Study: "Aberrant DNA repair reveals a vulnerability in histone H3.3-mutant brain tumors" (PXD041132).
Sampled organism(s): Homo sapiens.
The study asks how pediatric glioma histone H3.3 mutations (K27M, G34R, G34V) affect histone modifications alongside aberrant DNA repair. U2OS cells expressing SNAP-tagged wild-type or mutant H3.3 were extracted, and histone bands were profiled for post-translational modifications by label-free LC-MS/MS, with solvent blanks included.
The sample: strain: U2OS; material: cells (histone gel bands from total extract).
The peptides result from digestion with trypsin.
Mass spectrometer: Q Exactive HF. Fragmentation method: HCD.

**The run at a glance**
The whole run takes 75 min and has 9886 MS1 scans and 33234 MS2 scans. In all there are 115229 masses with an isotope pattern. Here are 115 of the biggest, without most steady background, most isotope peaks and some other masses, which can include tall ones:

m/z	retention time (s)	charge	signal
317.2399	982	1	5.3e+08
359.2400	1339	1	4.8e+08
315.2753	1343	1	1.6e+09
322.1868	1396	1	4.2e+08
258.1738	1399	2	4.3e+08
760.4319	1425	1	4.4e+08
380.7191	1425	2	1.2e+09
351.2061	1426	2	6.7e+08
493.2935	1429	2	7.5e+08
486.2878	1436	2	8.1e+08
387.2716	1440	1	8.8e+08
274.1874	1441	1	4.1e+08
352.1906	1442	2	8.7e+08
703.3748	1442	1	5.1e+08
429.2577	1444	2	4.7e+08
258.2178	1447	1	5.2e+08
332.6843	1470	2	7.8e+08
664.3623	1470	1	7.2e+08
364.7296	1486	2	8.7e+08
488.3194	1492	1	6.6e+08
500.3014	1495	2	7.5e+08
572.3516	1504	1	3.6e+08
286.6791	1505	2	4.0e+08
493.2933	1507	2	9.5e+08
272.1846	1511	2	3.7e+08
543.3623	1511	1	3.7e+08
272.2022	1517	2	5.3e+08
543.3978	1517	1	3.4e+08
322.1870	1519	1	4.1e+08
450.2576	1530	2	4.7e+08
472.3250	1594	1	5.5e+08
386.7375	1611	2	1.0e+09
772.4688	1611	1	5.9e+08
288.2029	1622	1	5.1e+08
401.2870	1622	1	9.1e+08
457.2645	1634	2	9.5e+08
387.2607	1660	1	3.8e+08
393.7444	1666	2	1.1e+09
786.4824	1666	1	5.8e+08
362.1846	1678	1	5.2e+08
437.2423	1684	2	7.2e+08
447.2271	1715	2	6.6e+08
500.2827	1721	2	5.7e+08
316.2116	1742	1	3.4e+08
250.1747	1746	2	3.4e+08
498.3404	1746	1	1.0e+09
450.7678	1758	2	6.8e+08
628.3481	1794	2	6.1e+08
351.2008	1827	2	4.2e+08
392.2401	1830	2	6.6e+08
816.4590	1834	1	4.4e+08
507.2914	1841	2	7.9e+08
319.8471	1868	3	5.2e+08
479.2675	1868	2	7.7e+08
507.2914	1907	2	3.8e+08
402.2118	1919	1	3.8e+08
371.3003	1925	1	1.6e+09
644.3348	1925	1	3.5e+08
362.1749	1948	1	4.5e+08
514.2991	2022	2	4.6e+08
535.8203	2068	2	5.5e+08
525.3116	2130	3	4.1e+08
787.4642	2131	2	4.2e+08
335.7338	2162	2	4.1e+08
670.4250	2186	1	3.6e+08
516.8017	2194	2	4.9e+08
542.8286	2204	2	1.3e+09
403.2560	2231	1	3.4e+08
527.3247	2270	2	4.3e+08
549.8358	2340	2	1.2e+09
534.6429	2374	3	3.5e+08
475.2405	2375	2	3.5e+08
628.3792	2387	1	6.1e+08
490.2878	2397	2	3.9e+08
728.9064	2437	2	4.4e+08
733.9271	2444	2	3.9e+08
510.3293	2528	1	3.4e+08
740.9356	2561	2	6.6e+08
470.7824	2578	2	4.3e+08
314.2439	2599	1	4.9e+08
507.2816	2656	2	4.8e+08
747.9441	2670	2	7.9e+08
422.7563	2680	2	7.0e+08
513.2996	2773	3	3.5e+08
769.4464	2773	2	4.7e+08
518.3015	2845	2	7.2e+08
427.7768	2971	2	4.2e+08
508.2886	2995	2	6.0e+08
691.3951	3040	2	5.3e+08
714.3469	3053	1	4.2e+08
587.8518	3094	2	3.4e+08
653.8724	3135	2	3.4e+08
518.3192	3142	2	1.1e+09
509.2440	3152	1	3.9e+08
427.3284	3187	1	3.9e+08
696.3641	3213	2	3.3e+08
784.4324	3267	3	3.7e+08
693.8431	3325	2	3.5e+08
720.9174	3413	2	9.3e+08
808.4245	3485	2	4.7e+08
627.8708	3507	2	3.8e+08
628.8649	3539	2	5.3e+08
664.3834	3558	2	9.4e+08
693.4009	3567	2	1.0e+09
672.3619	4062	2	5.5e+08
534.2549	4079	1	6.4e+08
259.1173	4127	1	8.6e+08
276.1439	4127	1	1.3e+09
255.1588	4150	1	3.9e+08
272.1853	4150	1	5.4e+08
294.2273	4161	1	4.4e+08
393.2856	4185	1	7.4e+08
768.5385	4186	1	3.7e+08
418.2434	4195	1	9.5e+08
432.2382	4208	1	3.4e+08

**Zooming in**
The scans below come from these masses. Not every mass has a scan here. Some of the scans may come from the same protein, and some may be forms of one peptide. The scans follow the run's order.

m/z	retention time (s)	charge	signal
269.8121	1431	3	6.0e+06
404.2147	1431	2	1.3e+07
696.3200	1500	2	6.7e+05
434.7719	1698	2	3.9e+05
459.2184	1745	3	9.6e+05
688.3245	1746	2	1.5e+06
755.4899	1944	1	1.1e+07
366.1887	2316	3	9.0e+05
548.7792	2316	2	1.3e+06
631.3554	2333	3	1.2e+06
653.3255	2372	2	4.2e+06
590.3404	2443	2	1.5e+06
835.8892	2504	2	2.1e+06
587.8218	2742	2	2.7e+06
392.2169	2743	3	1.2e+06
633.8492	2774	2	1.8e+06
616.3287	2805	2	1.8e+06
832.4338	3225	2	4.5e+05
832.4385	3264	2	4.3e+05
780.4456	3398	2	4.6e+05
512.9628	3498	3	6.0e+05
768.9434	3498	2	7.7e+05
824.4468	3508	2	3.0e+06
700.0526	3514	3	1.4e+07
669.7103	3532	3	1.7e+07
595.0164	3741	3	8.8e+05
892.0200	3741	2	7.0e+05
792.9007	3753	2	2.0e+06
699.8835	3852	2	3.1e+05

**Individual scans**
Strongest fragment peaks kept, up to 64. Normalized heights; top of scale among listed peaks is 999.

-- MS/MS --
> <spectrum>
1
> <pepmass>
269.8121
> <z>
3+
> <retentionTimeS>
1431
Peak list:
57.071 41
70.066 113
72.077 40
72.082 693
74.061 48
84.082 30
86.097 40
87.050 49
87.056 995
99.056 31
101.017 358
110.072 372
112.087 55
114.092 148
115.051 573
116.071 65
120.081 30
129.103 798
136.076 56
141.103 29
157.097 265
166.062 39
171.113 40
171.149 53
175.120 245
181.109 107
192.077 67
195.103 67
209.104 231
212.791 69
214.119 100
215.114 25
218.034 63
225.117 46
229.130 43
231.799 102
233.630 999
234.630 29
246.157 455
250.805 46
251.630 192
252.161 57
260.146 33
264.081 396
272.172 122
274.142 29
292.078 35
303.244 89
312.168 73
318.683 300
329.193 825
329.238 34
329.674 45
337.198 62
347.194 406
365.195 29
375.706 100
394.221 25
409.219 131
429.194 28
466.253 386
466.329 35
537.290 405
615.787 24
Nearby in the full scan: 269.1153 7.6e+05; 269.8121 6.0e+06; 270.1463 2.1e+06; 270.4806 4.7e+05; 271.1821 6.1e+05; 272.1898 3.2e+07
Peptide: GGGVAHGPR - 0.99
Protein: Large ribosomal subunit protein uL4m (MRPL4, Q9BYD3)
Fragment matches: 175.120 [y1 +R] | 272.172 [y2 +P] | 329.193 [y3 +G] | 466.253 [y4 +H] | 233.630 [y4²⁺] | 537.290 [y5 +A] | 318.683 [y6²⁺ +V] | 212.791 [y6³⁺] | 347.194 [y7²⁺ +G] | 231.799 [y7³⁺] | 375.706 [y8²⁺ +G] | 250.805 [y8³⁺] | 115.051 [b2 +GG] | 312.168 [y3-NH3] | 225.117 [y4-NH3²⁺] | 87.056 [a2] | 129.103 [internal GV-CO] | 157.097 [internal GV] | 171.113 [internal VA] | 181.109 [internal AH-CO] | 209.104 [internal AH] | 214.119 [internal GGV] | 365.195 [internal GVAH] | 70.066 [Imm-P] | 72.082 [Imm-V] | 110.072 [Imm-H] | 112.087 [Imm-R-NH3]

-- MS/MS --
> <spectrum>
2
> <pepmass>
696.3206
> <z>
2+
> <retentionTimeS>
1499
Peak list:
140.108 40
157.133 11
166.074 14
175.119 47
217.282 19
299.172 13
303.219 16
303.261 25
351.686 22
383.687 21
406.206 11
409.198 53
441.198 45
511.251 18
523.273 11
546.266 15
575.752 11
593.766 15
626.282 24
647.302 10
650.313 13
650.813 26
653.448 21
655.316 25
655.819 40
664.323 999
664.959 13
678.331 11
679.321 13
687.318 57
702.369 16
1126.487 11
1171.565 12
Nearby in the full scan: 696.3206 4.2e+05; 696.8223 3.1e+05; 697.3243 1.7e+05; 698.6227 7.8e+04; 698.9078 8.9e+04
Peptide: K(+56.03)GGPDDRGM(+15.99)GSSR - 0.70; else (+56.03)-KGGPDDRGM(+15.99)GSSR - 0.05
Protein: Eukaryotic translation initiation factor 4H (EIF4H, Q15056), if the peptide is right
Fragment matches (best match): 175.119 [y1 +R] | 406.206 [y4 +GSS] | 383.687 [y7²⁺ +RGM(+15.99)] | 441.198 [y8²⁺ +D] | 575.752 [y11²⁺ +GPD] | 299.172 [b3 +K(+56.03)GG] | 511.251 [b5 +PD] | 626.282 [b6 +D] | 546.266 [y6-CH4SO] | 702.369 [y7-CH4SO] | 351.686 [y7-CH4SO²⁺] | 409.198 [y8-CH4SO²⁺] | 157.133 [a1] | 664.323 [p-CH4SO²⁺] | 687.318 [p-H2O²⁺]

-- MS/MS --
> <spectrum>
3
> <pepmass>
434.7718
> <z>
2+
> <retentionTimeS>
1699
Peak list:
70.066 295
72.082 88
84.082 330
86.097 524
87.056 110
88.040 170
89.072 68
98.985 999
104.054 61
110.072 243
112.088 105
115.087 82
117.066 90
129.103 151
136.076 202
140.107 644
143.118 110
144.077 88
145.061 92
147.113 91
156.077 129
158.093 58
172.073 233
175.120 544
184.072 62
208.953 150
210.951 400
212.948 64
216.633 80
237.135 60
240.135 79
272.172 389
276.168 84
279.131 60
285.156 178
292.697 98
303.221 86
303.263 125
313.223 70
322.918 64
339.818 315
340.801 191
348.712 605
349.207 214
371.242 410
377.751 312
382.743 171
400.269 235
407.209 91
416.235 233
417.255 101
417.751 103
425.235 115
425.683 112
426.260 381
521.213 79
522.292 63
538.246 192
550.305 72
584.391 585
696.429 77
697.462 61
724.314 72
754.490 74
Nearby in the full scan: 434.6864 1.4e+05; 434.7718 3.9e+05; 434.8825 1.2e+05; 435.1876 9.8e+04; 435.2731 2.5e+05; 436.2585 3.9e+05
Peptide: NGIK(+56.03)KPR - 0.90
Protein: Large ribosomal subunit protein eL29 (RPL29, P47914)
Fragment matches: 175.120 [y1 +R] | 272.172 [y2 +P] | 400.269 [y3 +K] | 584.391 [y4 +K(+56.03)] | 292.697 [y4²⁺] | 697.462 [y5 +I] | 754.490 [y6 +G] | 377.751 [y6²⁺] | 172.073 [b2 +NG] | 285.156 [b3 +I] | 158.093 [y1-NH3] | 87.056 [a1] | 144.077 [a2] | 426.260 [p-NH3²⁺] | 70.066 [Imm-P] | 84.082 [Imm-K-NH3] | 86.097 [Imm-L/I] | 112.088 [Imm-R-NH3]

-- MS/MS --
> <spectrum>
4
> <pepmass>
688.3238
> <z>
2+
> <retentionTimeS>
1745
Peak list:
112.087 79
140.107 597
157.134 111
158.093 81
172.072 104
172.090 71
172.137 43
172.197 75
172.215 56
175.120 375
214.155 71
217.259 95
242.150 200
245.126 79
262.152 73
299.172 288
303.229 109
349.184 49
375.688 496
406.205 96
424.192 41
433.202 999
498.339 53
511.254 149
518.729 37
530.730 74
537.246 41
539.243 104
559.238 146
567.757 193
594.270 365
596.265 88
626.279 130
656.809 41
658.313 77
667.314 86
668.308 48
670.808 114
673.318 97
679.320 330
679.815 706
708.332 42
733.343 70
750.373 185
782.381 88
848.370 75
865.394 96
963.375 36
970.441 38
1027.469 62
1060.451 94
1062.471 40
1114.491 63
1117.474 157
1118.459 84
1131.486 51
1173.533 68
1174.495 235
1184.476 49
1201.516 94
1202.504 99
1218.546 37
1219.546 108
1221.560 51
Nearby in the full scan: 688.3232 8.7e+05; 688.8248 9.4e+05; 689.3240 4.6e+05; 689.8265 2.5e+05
Peptide: K(+56.03)GGPDDRGMGSSR - 0.65; else (+56.03)-KGGPDDRGMGSSR - 0.25
Protein: Eukaryotic translation initiation factor 4H (EIF4H, Q15056)
Fragment matches (best match): 175.120 [y1 +R] | 262.152 [y2 +S] | 349.184 [y3 +S] | 406.205 [y4 +G] | 537.246 [y5 +M] | 594.270 [y6 +G] | 750.373 [y7 +R] | 375.688 [y7²⁺] | 865.394 [y8 +D] | 433.202 [y8²⁺] | 539.243 [y10²⁺ +PD] | 567.757 [y11²⁺ +G] | 596.265 [y12²⁺ +G] | 242.150 [b2 +K(+56.03)G] | 299.172 [b3 +G] | 511.254 [b5 +PD] | 626.279 [b6 +D] | 782.381 [b7 +R] | 970.441 [b9 +GM] | 1027.469 [b10 +G] | 1114.491 [b11 +S] | 158.093 [y1-NH3] | 245.126 [y2-NH3] | 733.343 [y7-NH3] | 848.370 [y8-NH3] | 424.192 [y8-H2O²⁺] | 1060.451 [y10-NH3] | 530.730 [y10-NH3²⁺] | 1117.474 [y11-NH3] | 559.238 [y11-NH3²⁺] | 1174.495 [y12-NH3] | 157.134 [a1] | 214.155 [a2] | 679.320 [p-H2O²⁺] | 679.815 [p-NH3²⁺] | 112.087 [Imm-R-NH3]

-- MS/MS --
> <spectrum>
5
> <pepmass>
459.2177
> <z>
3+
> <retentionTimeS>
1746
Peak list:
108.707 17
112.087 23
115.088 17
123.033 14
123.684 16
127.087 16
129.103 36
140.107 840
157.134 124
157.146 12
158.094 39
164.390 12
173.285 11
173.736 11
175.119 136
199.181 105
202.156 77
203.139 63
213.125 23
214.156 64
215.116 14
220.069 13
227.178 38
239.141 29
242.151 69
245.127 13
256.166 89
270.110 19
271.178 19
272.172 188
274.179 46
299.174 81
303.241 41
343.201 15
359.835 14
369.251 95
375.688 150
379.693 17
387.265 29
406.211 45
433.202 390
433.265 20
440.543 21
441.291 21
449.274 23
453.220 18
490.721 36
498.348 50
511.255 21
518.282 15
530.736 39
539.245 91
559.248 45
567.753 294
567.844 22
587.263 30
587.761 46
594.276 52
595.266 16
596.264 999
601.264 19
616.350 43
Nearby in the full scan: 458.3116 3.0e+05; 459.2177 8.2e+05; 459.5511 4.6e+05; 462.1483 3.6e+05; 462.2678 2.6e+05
Peptide: K(+56.03)GGPDDRGMGSSR - 0.80; else (+56.03)-KGGPDDRGMGSSR - 0.05
Protein: Eukaryotic translation initiation factor 4H (EIF4H, Q15056)
Fragment matches (best match): 175.119 [y1 +R] | 406.211 [y4 +GSS] | 594.276 [y6 +GM] | 375.688 [y7²⁺ +R] | 433.202 [y8²⁺ +D] | 490.721 [y9²⁺ +D] | 539.245 [y10²⁺ +P] | 567.753 [y11²⁺ +G] | 596.264 [y12²⁺ +G] | 242.151 [b2 +K(+56.03)G] | 299.174 [b3 +G] | 511.255 [b5 +PD] | 601.264 [b12²⁺] | 158.094 [y1-NH3] | 245.127 [y2-NH3] | 530.736 [y10-NH3²⁺] | 559.248 [y11-NH3²⁺] | 587.263 [y12-H2O²⁺] | 157.134 [a1] | 214.156 [a2] | 271.178 [a3] | 453.220 [p-H2O³⁺] | 270.110 [internal GPD] | 112.087 [Imm-R-NH3]

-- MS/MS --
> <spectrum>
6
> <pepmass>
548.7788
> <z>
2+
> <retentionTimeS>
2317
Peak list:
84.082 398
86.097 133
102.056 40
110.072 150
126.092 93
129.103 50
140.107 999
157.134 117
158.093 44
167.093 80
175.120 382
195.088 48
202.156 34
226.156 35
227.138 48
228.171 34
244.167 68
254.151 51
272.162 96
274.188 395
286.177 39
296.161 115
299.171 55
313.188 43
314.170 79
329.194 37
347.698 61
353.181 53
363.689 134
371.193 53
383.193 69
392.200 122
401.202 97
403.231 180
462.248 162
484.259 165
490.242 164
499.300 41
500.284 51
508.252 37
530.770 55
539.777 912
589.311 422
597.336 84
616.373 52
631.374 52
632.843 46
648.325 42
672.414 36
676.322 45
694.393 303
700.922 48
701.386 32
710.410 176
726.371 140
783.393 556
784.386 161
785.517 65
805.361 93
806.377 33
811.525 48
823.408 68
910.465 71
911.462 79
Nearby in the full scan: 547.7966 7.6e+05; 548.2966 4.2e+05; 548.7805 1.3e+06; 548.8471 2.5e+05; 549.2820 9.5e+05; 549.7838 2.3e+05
Peptide: EK(+56.03)GHWEVR - 0.90
Protein: Pre-mRNA-splicing factor ISY1 homolog (ISY1, Q9ULR0)
Fragment matches: 175.120 [y1 +R] | 274.188 [y2 +V] | 403.231 [y3 +E] | 589.311 [y4 +W] | 726.371 [y5 +H] | 363.689 [y5²⁺] | 783.393 [y6 +G] | 392.200 [y6²⁺] | 484.259 [y7²⁺ +K(+56.03)] | 314.170 [b2 +EK(+56.03)] | 371.193 [b3 +G] | 508.252 [b4 +H] | 158.093 [y1-NH3] | 383.193 [y6-H2O²⁺] | 296.161 [b2-H2O] | 353.181 [b3-H2O] | 490.242 [b4-H2O] | 676.322 [b5-H2O] | 805.361 [b6-H2O] | 102.056 [a1] | 286.177 [a2] | 539.777 [p-H2O²⁺] | 167.093 [internal GH-CO] | 195.088 [internal GH] | 110.072 [Imm-H]

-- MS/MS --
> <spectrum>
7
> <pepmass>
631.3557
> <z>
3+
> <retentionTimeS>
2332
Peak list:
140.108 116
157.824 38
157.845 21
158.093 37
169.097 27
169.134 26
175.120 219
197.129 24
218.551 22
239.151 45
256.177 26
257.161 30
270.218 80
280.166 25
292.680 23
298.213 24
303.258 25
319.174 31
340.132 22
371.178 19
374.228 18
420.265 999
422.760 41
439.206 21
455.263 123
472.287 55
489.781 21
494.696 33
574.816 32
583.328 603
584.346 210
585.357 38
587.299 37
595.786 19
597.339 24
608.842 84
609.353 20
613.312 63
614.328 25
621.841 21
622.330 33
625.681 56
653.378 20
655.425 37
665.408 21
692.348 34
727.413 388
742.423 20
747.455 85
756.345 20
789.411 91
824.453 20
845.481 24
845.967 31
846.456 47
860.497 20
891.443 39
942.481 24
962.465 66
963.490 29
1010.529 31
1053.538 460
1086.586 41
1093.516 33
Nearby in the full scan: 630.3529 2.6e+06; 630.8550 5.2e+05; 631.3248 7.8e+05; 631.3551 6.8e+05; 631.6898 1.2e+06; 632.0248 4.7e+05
Peptide: K(+56.03)LTGRDPNDVRPIQAR - 0.40
Protein: Pinin (PNN, Q9H307), if the peptide is right
Fragment matches: 175.120 [y1 +R] | 292.680 [y5²⁺] | 420.265 [y7²⁺ +VR] | 583.328 [y10²⁺ +PND] | 298.213 [b2 +K(+56.03)L] | 727.413 [b6] | 1053.538 [b9 +PND] | 158.093 [y1-NH3] | 574.816 [y10-NH3²⁺] | 789.411 [y14-NH3²⁺] | 270.218 [a2] | 625.681 [p-NH3³⁺] | 256.177 [internal VR]

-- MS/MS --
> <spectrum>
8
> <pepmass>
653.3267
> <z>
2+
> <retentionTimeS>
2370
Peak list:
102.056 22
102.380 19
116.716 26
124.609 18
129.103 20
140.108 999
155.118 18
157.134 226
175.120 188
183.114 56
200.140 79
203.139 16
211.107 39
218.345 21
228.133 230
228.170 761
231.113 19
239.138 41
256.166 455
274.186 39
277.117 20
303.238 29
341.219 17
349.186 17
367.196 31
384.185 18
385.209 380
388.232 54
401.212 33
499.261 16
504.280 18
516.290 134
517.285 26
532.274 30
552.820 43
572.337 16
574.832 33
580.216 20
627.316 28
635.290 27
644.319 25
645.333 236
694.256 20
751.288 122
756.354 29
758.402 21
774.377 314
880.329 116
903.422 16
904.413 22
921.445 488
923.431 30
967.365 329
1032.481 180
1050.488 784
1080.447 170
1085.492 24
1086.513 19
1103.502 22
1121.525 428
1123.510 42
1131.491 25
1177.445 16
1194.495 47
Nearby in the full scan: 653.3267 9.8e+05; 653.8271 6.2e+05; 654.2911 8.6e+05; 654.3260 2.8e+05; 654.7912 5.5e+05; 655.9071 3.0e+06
Peptide: K(+56.03)AEFEEQNVR - 0.90
Protein: CGG triplet repeat-binding protein 1 (CGGBP1, Q9UFW8)
Fragment matches: 175.120 [y1 +R] | 274.186 [y2 +V] | 388.232 [y3 +N] | 516.290 [y4 +Q] | 645.333 [y5 +E] | 774.377 [y6 +E] | 921.445 [y7 +F] | 1050.488 [y8 +E] | 1121.525 [y9 +A] | 256.166 [b2 +K(+56.03)A] | 385.209 [b3 +E] | 532.274 [b4 +F] | 499.261 [y4-NH3] | 627.316 [y5-H2O] | 904.413 [y7-NH3] | 239.138 [b2-NH3] | 367.196 [b3-H2O] | 157.134 [a1] | 228.170 [a2] | 504.280 [a4] | 644.319 [p-H2O²⁺] | 277.117 [internal EF] | 102.056 [Imm-E]

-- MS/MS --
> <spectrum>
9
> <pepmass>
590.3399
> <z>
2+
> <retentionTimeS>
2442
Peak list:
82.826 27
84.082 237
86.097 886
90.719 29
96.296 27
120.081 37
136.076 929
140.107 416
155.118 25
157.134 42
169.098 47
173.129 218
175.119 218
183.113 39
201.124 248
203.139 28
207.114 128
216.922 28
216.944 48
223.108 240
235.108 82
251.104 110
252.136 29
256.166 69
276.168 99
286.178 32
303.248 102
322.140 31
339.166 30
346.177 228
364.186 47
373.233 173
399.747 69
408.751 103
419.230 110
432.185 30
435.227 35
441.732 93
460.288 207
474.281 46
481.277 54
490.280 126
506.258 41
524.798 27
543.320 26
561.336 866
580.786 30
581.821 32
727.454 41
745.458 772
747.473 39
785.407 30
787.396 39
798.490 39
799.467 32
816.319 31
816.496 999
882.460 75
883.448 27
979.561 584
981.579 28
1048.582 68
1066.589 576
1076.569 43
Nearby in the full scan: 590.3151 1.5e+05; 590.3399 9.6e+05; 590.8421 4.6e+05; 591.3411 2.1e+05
Peptide: ISYAK(+56.03)TK(+56.03)TR - 0.90
Protein: Large ribosomal subunit protein uL4m (MRPL4, Q9BYD3)
Fragment matches: 175.119 [y1 +R] | 276.168 [y2 +T] | 460.288 [y3 +K(+56.03)] | 561.336 [y4 +T] | 745.458 [y5 +K(+56.03)] | 373.233 [y5²⁺] | 816.496 [y6 +A] | 408.751 [y6²⁺] | 979.561 [y7 +Y] | 490.280 [y7²⁺] | 1066.589 [y8 +S] | 201.124 [b2 +IS] | 364.186 [b3 +Y] | 435.227 [b4 +A] | 543.320 [y4-H2O] | 727.454 [y5-H2O] | 798.490 [y6-H2O] | 799.467 [y6-NH3] | 399.747 [y6-H2O²⁺] | 481.277 [y7-H2O²⁺] | 1048.582 [y8-H2O] | 524.798 [y8-H2O²⁺] | 183.113 [b2-H2O] | 346.177 [b3-H2O] | 173.129 [a2] | 207.114 [internal YA-CO] | 223.108 [internal SY-CO] | 235.108 [internal YA] | 251.104 [internal SY] | 256.166 [internal AK(+56.03)] | 286.178 [internal K(+56.03)T] | 322.140 [internal SYA] | 419.230 [internal YAK(+56.03)] | 506.258 [internal SYAK(+56.03)] | 86.097 [Imm-L/I] | 136.076 [Imm-Y]

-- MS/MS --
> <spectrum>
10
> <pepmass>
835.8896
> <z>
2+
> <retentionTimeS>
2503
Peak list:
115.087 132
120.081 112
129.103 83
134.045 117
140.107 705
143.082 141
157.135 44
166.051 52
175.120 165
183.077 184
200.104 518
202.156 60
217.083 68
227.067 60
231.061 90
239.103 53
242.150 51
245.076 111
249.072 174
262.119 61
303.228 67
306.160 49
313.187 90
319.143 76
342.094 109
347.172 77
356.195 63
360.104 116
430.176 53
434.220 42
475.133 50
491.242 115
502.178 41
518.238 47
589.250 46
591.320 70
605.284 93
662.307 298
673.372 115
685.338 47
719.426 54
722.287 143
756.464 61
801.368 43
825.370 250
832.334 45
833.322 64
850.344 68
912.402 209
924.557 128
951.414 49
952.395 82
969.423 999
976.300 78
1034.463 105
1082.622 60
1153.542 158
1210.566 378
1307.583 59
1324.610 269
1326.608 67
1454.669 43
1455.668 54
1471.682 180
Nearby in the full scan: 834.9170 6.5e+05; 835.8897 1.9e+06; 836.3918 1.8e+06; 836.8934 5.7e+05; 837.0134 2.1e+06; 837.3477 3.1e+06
Peptide: AQFNGK(+56.03)GSYGNGGAMR - 0.90
Protein: ADP-ribosylhydrolase ARH3 (ADPRS, Q9NX46)
Fragment matches: 175.120 [y1 +R] | 306.160 [y2 +M] | 434.220 [y4 +GA] | 491.242 [y5 +G] | 605.284 [y6 +N] | 662.307 [y7 +G] | 825.370 [y8 +Y] | 912.402 [y9 +S] | 969.423 [y10 +G] | 1153.542 [y11 +K(+56.03)] | 1210.566 [y12 +G] | 1324.610 [y13 +N] | 1471.682 [y14 +F] | 200.104 [b2 +AQ] | 347.172 [b3 +F] | 518.238 [b5 +NG] | 951.414 [y10-H2O] | 952.395 [y10-NH3] | 1307.583 [y13-NH3] | 183.077 [b2-NH3] | 685.338 [b6-NH3] | 242.150 [internal GK(+56.03)] | 262.119 [internal FN] | 319.143 [internal FNG] | 356.195 [internal NGK(+56.03)] | 120.081 [Imm-F]

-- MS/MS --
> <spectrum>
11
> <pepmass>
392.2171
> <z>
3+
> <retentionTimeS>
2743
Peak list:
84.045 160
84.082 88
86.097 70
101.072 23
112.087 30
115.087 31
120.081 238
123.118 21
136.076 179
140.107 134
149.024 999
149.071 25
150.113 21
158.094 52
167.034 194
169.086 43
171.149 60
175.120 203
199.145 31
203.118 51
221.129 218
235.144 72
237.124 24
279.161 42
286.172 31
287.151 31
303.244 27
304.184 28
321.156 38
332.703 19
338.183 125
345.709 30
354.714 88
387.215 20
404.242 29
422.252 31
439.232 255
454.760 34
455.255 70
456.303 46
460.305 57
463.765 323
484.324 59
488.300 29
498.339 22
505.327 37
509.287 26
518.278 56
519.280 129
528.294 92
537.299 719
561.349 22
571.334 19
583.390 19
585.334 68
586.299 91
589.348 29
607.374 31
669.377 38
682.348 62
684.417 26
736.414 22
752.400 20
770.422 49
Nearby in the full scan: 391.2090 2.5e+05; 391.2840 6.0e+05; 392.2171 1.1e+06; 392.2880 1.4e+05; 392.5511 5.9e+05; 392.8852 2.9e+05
Peptide: TFRK(+56.03)FTYR - 0.90
Protein: Small ribosomal subunit protein uS19 (RPS15, P62841)
Fragment matches: 175.120 [y1 +R] | 338.183 [y2 +Y] | 439.232 [y3 +T] | 586.299 [y4 +F] | 770.422 [y5 +K(+56.03)] | 463.765 [y6²⁺ +R] | 537.299 [y7²⁺ +F] | 203.118 [b3²⁺ +TFR] | 589.348 [b4 +K(+56.03)] | 736.414 [b5 +F] | 158.094 [y1-NH3] | 321.156 [y2-NH3] | 454.760 [y6-H2O²⁺] | 455.255 [y6-NH3²⁺] | 528.294 [y7-H2O²⁺] | 387.215 [b3-H2O] | 571.334 [b4-H2O] | 286.172 [b4-H2O²⁺] | 221.129 [a2] | 561.349 [a4] | 488.300 [internal FRK(+56.03)] | 112.087 [Imm-R-NH3] | 120.081 [Imm-F] | 136.076 [Imm-Y]

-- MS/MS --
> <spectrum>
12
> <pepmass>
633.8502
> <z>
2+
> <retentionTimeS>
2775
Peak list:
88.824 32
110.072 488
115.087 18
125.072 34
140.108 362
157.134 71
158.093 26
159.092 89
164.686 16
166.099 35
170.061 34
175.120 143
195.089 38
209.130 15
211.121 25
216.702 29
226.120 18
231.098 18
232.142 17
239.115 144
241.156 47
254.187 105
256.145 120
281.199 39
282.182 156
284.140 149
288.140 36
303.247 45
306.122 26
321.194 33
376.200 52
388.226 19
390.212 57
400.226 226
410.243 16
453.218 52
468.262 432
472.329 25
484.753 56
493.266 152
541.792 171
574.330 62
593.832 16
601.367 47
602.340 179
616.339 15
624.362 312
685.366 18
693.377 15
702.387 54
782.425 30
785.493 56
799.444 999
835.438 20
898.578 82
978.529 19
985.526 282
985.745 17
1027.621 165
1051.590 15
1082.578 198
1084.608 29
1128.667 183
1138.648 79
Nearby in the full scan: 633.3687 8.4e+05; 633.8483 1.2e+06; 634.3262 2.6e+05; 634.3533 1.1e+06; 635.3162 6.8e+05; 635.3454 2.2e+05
Peptide: K(+56.03)PWPQK(+56.03)GTGR - 0.90
Protein: Large ribosomal subunit protein uL4m (MRPL4, Q9BYD3)
Fragment matches: 175.120 [y1 +R] | 232.142 [y2 +G] | 390.212 [y4 +GT] | 574.330 [y5 +K(+56.03)] | 702.387 [y6 +Q] | 799.444 [y7 +P] | 400.226 [y7²⁺] | 985.526 [y8 +W] | 493.266 [y8²⁺] | 1082.578 [y9 +P] | 541.792 [y9²⁺] | 282.182 [b2 +K(+56.03)P] | 468.262 [b3 +W] | 693.377 [b5 +PQ] | 158.093 [y1-NH3] | 685.366 [y6-NH3] | 782.425 [y7-NH3] | 484.753 [y8-NH3²⁺] | 157.134 [a1] | 254.187 [a2] | 226.120 [internal PQ] | 256.145 [internal PW-CO] | 284.140 [internal PW] | 410.243 [internal PQK(+56.03)] | 159.092 [Imm-W]

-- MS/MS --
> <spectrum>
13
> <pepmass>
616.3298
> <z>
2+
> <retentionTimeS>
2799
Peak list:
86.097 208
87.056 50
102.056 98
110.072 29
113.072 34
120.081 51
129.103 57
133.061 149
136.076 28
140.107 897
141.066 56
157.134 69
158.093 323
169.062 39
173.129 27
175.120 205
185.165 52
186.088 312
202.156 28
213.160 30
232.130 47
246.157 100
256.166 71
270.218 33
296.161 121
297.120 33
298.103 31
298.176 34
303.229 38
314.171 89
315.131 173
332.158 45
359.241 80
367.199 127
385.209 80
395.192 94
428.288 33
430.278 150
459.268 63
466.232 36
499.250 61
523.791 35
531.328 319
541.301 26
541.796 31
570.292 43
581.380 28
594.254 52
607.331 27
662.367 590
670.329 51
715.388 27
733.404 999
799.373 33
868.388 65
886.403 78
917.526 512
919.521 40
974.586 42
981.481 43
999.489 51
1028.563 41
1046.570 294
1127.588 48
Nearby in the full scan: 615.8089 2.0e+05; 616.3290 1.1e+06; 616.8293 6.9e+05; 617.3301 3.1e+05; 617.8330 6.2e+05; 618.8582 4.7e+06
Peptide: NAEK(+56.03)AMTALAR - 0.90
Protein: Pre-mRNA-splicing factor ISY1 homolog (ISY1, Q9ULR0)
Fragment matches: 175.120 [y1 +R] | 246.157 [y2 +A] | 359.241 [y3 +L] | 430.278 [y4 +A] | 531.328 [y5 +T] | 662.367 [y6 +M] | 733.404 [y7 +A] | 917.526 [y8 +K(+56.03)] | 459.268 [y8²⁺] | 1046.570 [y9 +E] | 523.791 [y9²⁺] | 186.088 [b2 +NA] | 315.131 [b3 +E] | 499.250 [b4 +K(+56.03)] | 570.292 [b5 +A] | 715.388 [y7-H2O] | 1028.563 [y9-H2O] | 169.062 [b2-NH3] | 297.120 [b3-H2O] | 298.103 [b3-NH3] | 87.056 [a1] | 158.093 [a2] | 256.166 [internal K(+56.03)A] | 296.161 [internal EK(+56.03)-H2O] | 314.171 [internal EK(+56.03)] | 367.199 [internal AEK(+56.03)-H2O] | 385.209 [internal AEK(+56.03)] | 86.097 [Imm-L/I] | 102.056 [Imm-E]

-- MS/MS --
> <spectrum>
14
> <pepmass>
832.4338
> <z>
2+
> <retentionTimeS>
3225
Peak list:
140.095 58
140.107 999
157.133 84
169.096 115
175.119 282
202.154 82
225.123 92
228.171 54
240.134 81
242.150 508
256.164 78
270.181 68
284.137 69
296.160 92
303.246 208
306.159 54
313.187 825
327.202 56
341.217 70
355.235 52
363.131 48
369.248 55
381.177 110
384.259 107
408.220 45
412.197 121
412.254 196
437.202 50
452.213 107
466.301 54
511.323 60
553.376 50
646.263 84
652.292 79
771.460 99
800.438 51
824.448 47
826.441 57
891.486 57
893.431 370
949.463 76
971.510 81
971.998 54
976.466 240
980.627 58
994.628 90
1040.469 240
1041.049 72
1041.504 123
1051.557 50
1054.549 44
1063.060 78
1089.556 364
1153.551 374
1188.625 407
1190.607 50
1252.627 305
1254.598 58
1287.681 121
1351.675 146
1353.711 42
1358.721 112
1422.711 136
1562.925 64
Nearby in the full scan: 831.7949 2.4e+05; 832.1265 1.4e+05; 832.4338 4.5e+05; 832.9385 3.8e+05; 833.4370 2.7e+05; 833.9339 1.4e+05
Peptide: GK(+56.03)AVVLM(+15.99)GK(+56.03)NTMMR - 0.85
Protein: Large ribosomal subunit protein uL10 (RPLP0, P05388)
Fragment matches: 175.119 [y1 +R] | 306.159 [y2 +M] | 437.202 [y3 +M] | 652.292 [y5 +NT] | 893.431 [y7 +GK(+56.03)] | 1040.469 [y8 +M(+15.99)] | 1153.551 [y9 +L] | 1252.627 [y10 +V] | 1351.675 [y11 +V] | 1422.711 [y12 +A] | 242.150 [b2 +GK(+56.03)] | 313.187 [b3 +A] | 412.254 [b4 +V] | 511.323 [b5 +V] | 1358.721 [b12] | 976.466 [y8-CH4SO] | 1089.556 [y9-CH4SO] | 1188.625 [y10-CH4SO] | 225.123 [b2-NH3] | 296.160 [b3-NH3] | 384.259 [a4] | 800.438 [p-CH4SO²⁺] | 228.171 [internal K(+56.03)A-CO] | 256.164 [internal K(+56.03)A] | 270.181 [internal AVV] | 355.235 [internal K(+56.03)AV]

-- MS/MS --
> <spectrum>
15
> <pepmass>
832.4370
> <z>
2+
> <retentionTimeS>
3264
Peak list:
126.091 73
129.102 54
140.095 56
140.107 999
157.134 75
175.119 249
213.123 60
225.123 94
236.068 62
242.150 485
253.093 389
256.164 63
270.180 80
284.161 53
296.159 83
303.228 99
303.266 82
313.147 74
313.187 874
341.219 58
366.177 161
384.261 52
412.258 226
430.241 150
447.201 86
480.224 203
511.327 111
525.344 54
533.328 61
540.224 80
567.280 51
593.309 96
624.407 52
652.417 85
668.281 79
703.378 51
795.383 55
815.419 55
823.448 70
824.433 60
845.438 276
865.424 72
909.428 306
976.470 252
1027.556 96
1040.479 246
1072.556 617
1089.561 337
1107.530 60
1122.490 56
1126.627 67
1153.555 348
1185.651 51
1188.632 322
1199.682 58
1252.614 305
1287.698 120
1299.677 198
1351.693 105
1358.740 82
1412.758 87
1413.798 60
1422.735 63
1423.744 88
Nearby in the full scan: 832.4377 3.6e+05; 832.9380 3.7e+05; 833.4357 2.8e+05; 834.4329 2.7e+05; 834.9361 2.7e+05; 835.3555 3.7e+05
Peptide: GK(+56.03)AVVLMGK(+56.03)NTM(+15.99)MR - 0.45; else GK(+56.03)AVVLMGK(+56.03)NTMM(+15.99)R - 0.40
Protein: Large ribosomal subunit protein uL10 (RPLP0, P05388)
Fragment matches (best match): 175.119 [y1 +R] | 668.281 [y5] | 909.428 [y7 +GK(+56.03)] | 1040.479 [y8 +M] | 1153.555 [y9 +L] | 1252.614 [y10 +V] | 1351.693 [y11 +V] | 1422.735 [y12 +A] | 242.150 [b2 +GK(+56.03)] | 313.187 [b3 +A] | 412.258 [b4 +V] | 511.327 [b5 +V] | 624.407 [b6 +L] | 1358.740 [b12] | 976.470 [y8-CH4SO] | 1089.561 [y9-CH4SO] | 1188.632 [y10-CH4SO] | 1287.698 [y11-CH4SO] | 225.123 [b2-NH3] | 296.159 [b3-NH3] | 384.261 [a4] | 823.448 [p-H2O²⁺] | 270.180 [internal AVV] | 1423.744 [y12 13C]

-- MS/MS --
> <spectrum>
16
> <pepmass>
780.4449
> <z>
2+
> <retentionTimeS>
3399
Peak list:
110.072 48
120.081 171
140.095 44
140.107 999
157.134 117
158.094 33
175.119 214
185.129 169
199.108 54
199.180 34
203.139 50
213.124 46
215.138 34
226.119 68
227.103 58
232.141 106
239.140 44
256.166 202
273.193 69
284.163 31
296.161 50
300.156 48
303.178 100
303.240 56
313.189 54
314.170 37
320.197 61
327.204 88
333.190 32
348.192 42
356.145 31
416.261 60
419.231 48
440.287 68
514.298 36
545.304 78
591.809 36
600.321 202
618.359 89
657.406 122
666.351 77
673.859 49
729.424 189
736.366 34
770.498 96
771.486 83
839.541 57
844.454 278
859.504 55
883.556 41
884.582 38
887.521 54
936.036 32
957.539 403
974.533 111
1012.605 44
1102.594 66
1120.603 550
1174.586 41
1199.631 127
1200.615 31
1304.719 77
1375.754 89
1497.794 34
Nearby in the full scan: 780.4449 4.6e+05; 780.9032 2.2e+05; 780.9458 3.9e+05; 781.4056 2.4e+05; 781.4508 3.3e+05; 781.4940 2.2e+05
Peptide: LAAK(+56.03)YLDK(+56.03)ELAGR - 0.90
Protein: Golgi-associated PDZ and coiled-coil motif-containing protein (GOPC, Q9HD26)
Fragment matches: 175.119 [y1 +R] | 232.141 [y2 +G] | 303.178 [y3 +A] | 416.261 [y4 +L] | 545.304 [y5 +E] | 729.424 [y6 +K(+56.03)] | 844.454 [y7 +D] | 957.539 [y8 +L] | 1120.603 [y9 +Y] | 1304.719 [y10 +K(+56.03)] | 1375.754 [y11 +A] | 185.129 [b2 +LA] | 256.166 [b3 +A] | 440.287 [b4 +K(+56.03)] | 158.094 [y1-NH3] | 1102.594 [y9-H2O] | 157.134 [a2] | 296.161 [internal K(+56.03)E-H2O] | 300.156 [internal DK(+56.03)] | 314.170 [internal K(+56.03)E] | 320.197 [internal K(+56.03)Y-CO] | 327.204 [internal AAK(+56.03)] | 348.192 [internal K(+56.03)Y] | 419.231 [internal AK(+56.03)Y]

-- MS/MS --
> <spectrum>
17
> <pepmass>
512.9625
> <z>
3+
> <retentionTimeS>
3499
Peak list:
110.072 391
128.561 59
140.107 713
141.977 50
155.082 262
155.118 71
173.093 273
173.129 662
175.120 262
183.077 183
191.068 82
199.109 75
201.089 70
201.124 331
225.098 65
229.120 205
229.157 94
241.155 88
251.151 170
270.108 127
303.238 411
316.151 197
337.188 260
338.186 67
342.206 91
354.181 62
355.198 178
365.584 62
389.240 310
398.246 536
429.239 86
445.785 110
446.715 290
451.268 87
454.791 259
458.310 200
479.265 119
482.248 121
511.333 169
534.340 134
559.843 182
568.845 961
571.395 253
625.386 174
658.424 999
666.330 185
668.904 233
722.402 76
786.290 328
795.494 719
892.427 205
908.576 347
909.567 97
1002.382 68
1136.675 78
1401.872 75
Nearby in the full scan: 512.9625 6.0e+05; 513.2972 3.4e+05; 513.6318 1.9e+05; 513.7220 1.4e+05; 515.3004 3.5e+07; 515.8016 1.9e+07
Peptide: EASIDILHSIVK(+56.03)R - 0.85
Protein: 26S proteasome non-ATPase regulatory subunit 11 (PSMD11, O00231)
Fragment matches: 175.120 [y1 +R] | 458.310 [y3 +VK(+56.03)] | 571.395 [y4 +I] | 658.424 [y5 +S] | 795.494 [y6 +H] | 398.246 [y6²⁺] | 908.576 [y7 +L] | 454.791 [y7²⁺] | 511.333 [y8²⁺ +I] | 1136.675 [y9 +D] | 568.845 [y9²⁺] | 625.386 [y10²⁺ +I] | 668.904 [y11²⁺ +S] | 201.089 [b2 +EA] | 389.240 [y6-H2O²⁺] | 445.785 [y7-H2O²⁺] | 559.843 [y9-H2O²⁺] | 183.077 [b2-H2O] | 270.108 [b3-H2O] | 173.093 [a2] | 173.129 [internal SI-CO] | 201.124 [internal SI] | 225.098 [internal HS] | 229.120 [internal ID] | 251.151 [internal LH] | 316.151 [internal SID] | 338.186 [internal LHS] | 342.206 [internal IDI] | 429.239 [internal SIDI] | 451.268 [internal ILHS] | 479.265 [internal DILH] | 110.072 [Imm-H]

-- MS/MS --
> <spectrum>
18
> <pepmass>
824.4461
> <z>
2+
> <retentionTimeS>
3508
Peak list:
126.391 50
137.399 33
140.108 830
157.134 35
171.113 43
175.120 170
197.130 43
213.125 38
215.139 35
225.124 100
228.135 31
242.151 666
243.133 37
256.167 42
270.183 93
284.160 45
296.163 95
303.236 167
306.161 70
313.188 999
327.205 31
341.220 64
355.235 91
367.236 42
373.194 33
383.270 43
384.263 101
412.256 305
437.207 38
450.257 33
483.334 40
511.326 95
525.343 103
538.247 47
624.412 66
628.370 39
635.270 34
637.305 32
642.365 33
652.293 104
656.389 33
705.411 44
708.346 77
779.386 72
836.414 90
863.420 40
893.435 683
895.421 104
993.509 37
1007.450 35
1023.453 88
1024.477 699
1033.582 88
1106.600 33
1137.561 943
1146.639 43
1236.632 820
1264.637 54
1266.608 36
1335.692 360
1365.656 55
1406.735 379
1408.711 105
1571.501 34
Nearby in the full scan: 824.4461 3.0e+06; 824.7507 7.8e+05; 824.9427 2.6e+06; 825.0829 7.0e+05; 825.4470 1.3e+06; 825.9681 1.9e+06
Relative to scan 14, the neutral mass is about 15.98 Da lighter. Shared peaks include scan 14's b2, b3, b4, b5, y1, y2, y5 and y7. Shifted by that mass: that scan's y8 to 1024.477, y9 to 1137.561, y10 to 1236.632, y11 to 1335.692, y12 to 1406.735.
Peptide: GK(+56.03)AVVLMGK(+56.03)NTMMR - 0.90
Protein: Large ribosomal subunit protein uL10 (RPLP0, P05388)
Fragment matches: 175.120 [y1 +R] | 306.161 [y2 +M] | 538.247 [y4 +TM] | 652.293 [y5 +N] | 836.414 [y6 +K(+56.03)] | 893.435 [y7 +G] | 1024.477 [y8 +M] | 1137.561 [y9 +L] | 1236.632 [y10 +V] | 1335.692 [y11 +V] | 1406.735 [y12 +A] | 242.151 [b2 +GK(+56.03)] | 313.188 [b3 +A] | 412.256 [b4 +V] | 511.326 [b5 +V] | 624.412 [b6 +L] | 635.270 [y5-NH3] | 1007.450 [y8-NH3] | 225.124 [b2-NH3] | 296.163 [b3-NH3] | 384.263 [a4] | 483.334 [a5] | 171.113 [internal AV] | 256.167 [internal K(+56.03)A] | 270.183 [internal AVV] | 355.235 [internal K(+56.03)AV] | 373.194 [internal MGK(+56.03)]

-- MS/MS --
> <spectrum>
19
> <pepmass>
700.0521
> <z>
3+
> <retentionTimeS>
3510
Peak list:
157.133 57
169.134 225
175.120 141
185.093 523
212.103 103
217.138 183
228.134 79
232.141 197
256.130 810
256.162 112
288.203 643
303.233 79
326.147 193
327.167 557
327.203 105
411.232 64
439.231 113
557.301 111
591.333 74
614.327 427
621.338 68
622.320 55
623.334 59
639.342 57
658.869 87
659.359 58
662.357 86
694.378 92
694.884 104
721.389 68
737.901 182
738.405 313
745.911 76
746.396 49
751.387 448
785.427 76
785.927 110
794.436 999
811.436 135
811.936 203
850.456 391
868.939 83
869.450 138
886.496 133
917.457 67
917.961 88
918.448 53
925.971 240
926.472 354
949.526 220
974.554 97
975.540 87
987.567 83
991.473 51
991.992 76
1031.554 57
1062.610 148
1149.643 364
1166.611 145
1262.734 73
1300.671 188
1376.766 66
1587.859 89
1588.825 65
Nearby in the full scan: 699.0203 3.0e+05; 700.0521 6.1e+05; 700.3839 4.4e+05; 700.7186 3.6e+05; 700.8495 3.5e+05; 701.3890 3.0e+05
Peptide: no confident match

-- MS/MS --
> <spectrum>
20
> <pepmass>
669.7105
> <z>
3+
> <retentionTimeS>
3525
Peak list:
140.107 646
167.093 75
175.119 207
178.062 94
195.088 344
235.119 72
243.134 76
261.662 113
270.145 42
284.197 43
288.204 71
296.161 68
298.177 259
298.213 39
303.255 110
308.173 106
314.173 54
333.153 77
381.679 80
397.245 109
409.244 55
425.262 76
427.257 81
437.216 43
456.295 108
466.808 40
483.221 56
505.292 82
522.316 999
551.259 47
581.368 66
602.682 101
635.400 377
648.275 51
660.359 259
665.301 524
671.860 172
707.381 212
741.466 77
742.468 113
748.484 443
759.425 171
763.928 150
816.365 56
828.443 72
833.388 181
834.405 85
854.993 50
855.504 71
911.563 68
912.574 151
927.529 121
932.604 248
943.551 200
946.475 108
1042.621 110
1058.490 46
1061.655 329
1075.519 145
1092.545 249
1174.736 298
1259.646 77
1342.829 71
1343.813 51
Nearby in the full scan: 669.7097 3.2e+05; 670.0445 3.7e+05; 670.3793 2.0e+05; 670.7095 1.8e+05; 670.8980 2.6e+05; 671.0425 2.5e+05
Peptide: GHLENNPALEK(+56.03)LLPHIR - 0.90
Protein: Large ribosomal subunit protein uL10 (RPLP0, P05388)
Fragment matches: 175.119 [y1 +R] | 288.204 [y2 +I] | 425.262 [y3 +H] | 522.316 [y4 +P] | 261.662 [y4²⁺] | 635.400 [y5 +L] | 748.484 [y6 +L] | 932.604 [y7 +K(+56.03)] | 466.808 [y7²⁺] | 1061.655 [y8 +E] | 1174.736 [y9 +L] | 1342.829 [y11 +PA] | 195.088 [b2 +GH] | 308.173 [b3 +L] | 437.216 [b4 +E] | 551.259 [b5 +N] | 665.301 [b6 +N] | 333.153 [b6²⁺] | 381.679 [b7²⁺ +P] | 833.388 [b8 +A] | 946.475 [b9 +L] | 1075.519 [b10 +E] | 1259.646 [b11 +K(+56.03)] | 505.292 [y4-NH3] | 648.275 [b6-NH3] | 816.365 [b8-NH3] | 1058.490 [b10-NH3] | 167.093 [a2] | 235.119 [internal PH] | 243.134 [internal LE] | 296.161 [internal EK(+56.03)-H2O] | 298.213 [internal K(+56.03)L] | 314.173 [internal EK(+56.03)] | 409.244 [internal LEK(+56.03)-H2O] | 427.257 [internal LEK(+56.03)]

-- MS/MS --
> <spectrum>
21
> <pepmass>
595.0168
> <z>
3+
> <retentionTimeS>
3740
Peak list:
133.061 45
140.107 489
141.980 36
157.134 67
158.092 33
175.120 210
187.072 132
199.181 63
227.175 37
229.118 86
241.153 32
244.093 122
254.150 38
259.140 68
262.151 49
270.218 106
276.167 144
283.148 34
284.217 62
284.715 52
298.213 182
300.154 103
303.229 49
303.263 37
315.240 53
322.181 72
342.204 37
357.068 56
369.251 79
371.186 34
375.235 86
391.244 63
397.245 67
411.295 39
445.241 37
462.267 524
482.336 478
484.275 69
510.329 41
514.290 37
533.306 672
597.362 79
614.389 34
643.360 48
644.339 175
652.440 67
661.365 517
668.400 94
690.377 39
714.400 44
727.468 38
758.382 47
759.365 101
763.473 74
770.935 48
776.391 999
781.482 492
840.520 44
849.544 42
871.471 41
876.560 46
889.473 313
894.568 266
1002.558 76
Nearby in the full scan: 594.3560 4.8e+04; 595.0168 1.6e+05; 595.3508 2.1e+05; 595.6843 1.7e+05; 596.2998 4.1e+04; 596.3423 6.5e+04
Peptide: LK(+56.03)K(+56.03)IGELLDQASVTR - 0.90
Protein: ADP-ribosylhydrolase ARH3 (ADPRS, Q9NX46)
Fragment matches: 175.120 [y1 +R] | 276.167 [y2 +T] | 375.235 [y3 +V] | 462.267 [y4 +S] | 533.306 [y5 +A] | 661.365 [y6 +Q] | 776.391 [y7 +D] | 889.473 [y8 +L] | 445.241 [y8²⁺] | 1002.558 [y9 +L] | 298.213 [b2 +LK(+56.03)] | 482.336 [b3 +K(+56.03)] | 652.440 [b5 +IG] | 781.482 [b6 +E] | 391.244 [b6²⁺] | 894.568 [b7 +L] | 158.092 [y1-NH3] | 259.140 [y2-NH3] | 644.339 [y6-NH3] | 322.181 [y6-H2O²⁺] | 758.382 [y7-H2O] | 759.365 [y7-NH3] | 871.471 [y8-H2O] | 763.473 [b6-H2O] | 876.560 [b7-H2O] | 270.218 [a2] | 187.072 [internal GE] | 199.181 [internal LL-CO] | 227.175 [internal LL] | 229.118 [internal LD] | 244.093 [internal DQ] | 300.154 [internal IGE] | 342.204 [internal LLD] | 369.251 [internal K(+56.03)K(+56.03)] | 484.275 [internal K(+56.03)IGE]

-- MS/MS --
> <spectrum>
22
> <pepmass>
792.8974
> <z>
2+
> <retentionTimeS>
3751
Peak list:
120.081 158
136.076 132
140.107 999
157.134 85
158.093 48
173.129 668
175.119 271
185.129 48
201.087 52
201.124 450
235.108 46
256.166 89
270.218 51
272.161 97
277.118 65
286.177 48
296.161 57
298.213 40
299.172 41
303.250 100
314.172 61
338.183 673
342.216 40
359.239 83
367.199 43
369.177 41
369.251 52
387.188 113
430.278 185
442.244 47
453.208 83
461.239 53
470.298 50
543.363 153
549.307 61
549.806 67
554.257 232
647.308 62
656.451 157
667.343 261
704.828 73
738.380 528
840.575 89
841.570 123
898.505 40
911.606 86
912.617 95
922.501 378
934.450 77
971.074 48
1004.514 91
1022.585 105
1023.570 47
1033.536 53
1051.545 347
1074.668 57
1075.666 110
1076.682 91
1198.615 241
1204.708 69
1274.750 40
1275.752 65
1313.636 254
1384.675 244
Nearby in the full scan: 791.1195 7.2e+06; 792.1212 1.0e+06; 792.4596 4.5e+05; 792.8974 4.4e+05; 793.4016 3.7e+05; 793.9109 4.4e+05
Peptide: SLADFEK(+56.03)ALTDYR - 0.90
Protein: 26S proteasome non-ATPase regulatory subunit 11 (PSMD11, O00231)
Fragment matches: 175.119 [y1 +R] | 338.183 [y2 +Y] | 453.208 [y3 +D] | 554.257 [y4 +T] | 667.343 [y5 +L] | 738.380 [y6 +A] | 922.501 [y7 +K(+56.03)] | 1051.545 [y8 +E] | 1198.615 [y9 +F] | 1313.636 [y10 +D] | 1384.675 [y11 +A] | 201.124 [b2 +SL] | 272.161 [b3 +A] | 387.188 [b4 +D] | 158.093 [y1-NH3] | 1033.536 [y8-H2O] | 369.177 [b4-H2O] | 173.129 [a2] | 157.134 [internal LA-CO] | 185.129 [internal LA] | 256.166 [internal K(+56.03)A] | 277.118 [internal FE] | 286.177 [internal ALT] | 296.161 [internal EK(+56.03)-H2O] | 314.172 [internal EK(+56.03)] | 369.251 [internal K(+56.03)AL] | 461.239 [internal FEK(+56.03)] | 470.298 [internal K(+56.03)ALT] | 120.081 [Imm-F] | 136.076 [Imm-Y]

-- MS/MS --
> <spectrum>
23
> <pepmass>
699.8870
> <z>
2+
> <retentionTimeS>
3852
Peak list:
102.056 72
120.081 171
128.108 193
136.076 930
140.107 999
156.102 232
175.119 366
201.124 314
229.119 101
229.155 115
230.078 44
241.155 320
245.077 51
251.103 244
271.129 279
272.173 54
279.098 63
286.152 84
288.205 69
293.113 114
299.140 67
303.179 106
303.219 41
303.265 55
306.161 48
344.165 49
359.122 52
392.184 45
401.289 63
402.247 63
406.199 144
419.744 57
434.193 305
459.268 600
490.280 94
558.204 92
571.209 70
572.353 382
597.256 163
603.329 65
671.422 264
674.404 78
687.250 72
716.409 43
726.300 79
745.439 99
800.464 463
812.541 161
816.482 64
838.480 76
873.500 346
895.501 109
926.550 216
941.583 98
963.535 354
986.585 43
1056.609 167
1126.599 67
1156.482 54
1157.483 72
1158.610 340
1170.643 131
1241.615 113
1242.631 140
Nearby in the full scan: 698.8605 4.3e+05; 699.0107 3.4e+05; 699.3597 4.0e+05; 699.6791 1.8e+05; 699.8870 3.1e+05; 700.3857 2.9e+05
Peptide: DLNDEINK(+56.03)LLR - 0.40
Protein: Pre-mRNA-splicing factor ISY1 homolog (ISY1, Q9ULR0), if the peptide is right
Fragment matches: 175.119 [y1 +R] | 288.205 [y2 +L] | 401.289 [y3 +L] | 812.541 [y6 +INK(+56.03)] | 941.583 [y7 +E] | 1056.609 [y8 +D] | 1170.643 [y9 +N] | 229.119 [b2 +DL] | 201.124 [a2] | 102.056 [Imm-E]

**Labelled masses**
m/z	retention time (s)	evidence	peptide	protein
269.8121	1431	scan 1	GGGVAHGPR	MRPL4
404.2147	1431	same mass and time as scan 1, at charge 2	GGGVAHGPR	MRPL4
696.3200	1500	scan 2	K(+56.03)GGPDDRGM(+15.99)GSSR (uncertain)	EIF4H, if the peptide is right
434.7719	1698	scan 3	NGIK(+56.03)KPR	RPL29
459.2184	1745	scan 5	K(+56.03)GGPDDRGMGSSR (site uncertain)	EIF4H
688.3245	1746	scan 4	K(+56.03)GGPDDRGMGSSR (site uncertain)	EIF4H
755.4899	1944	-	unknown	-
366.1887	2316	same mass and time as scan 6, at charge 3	EK(+56.03)GHWEVR	ISY1
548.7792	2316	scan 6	EK(+56.03)GHWEVR	ISY1
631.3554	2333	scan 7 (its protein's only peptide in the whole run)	K(+56.03)LTGRDPNDVRPIQAR (only a guess)	PNN, if the peptide is right (rests on one peptide)
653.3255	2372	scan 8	K(+56.03)AEFEEQNVR	CGGBP1
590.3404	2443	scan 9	ISYAK(+56.03)TK(+56.03)TR	MRPL4
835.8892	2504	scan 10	AQFNGK(+56.03)GSYGNGGAMR	ADPRS
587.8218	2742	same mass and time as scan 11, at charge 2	TFRK(+56.03)FTYR	RPS15
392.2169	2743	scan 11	TFRK(+56.03)FTYR	RPS15
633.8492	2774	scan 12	K(+56.03)PWPQK(+56.03)GTGR	MRPL4
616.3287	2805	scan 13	NAEK(+56.03)AMTALAR	ISY1
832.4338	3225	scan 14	GK(+56.03)AVVLM(+15.99)GK(+56.03)NTMMR	RPLP0
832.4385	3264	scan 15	GK(+56.03)AVVLMGK(+56.03)NTM(+15.99)MR (site uncertain)	RPLP0
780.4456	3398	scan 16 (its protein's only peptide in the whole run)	LAAK(+56.03)YLDK(+56.03)ELAGR	GOPC (rests on one peptide)
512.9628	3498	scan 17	EASIDILHSIVK(+56.03)R	PSMD11
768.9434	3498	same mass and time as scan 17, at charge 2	EASIDILHSIVK(+56.03)R	PSMD11
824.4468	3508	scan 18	GK(+56.03)AVVLMGK(+56.03)NTMMR	RPLP0
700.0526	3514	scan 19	unknown	-
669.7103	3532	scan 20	GHLENNPALEK(+56.03)LLPHIR	RPLP0
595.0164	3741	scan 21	LK(+56.03)K(+56.03)IGELLDQASVTR	ADPRS
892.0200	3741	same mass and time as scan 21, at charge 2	LK(+56.03)K(+56.03)IGELLDQASVTR	ADPRS
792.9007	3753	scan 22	SLADFEK(+56.03)ALTDYR	PSMD11
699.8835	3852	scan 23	DLNDEINK(+56.03)LLR (only a guess)	ISY1, if the peptide is right

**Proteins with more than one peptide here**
- Scans 1, 9 and 12: 3 peptides of Large ribosomal subunit protein uL4m (MRPL4, Q9BYD3). These scans cover residues 109-117, 126-135 and 148-156 of its 311 residues.
- Scans 6 and 13: 2 peptides of Pre-mRNA-splicing factor ISY1 homolog (ISY1, Q9ULR0). These scans cover residues 4-14 and 83-90 of its 285 residues. Scan 23 may belong here too.
- Scans 10 and 21: 2 peptides of ADP-ribosylhydrolase ARH3 (ADPRS, Q9NX46). These scans cover residues 141-156 and 246-260 of its 363 residues.
- Scans 14, 15, 18 and 20: 2 peptides of Large ribosomal subunit protein uL10 (RPLP0, P05388). These scans cover residues 49-62 and 67-83 of its 317 residues.
- Scans 17 and 22: 2 peptides of 26S proteasome non-ATPase regulatory subunit 11 (PSMD11, O00231). These scans cover residues 21-33 and 298-310 of its 422 residues.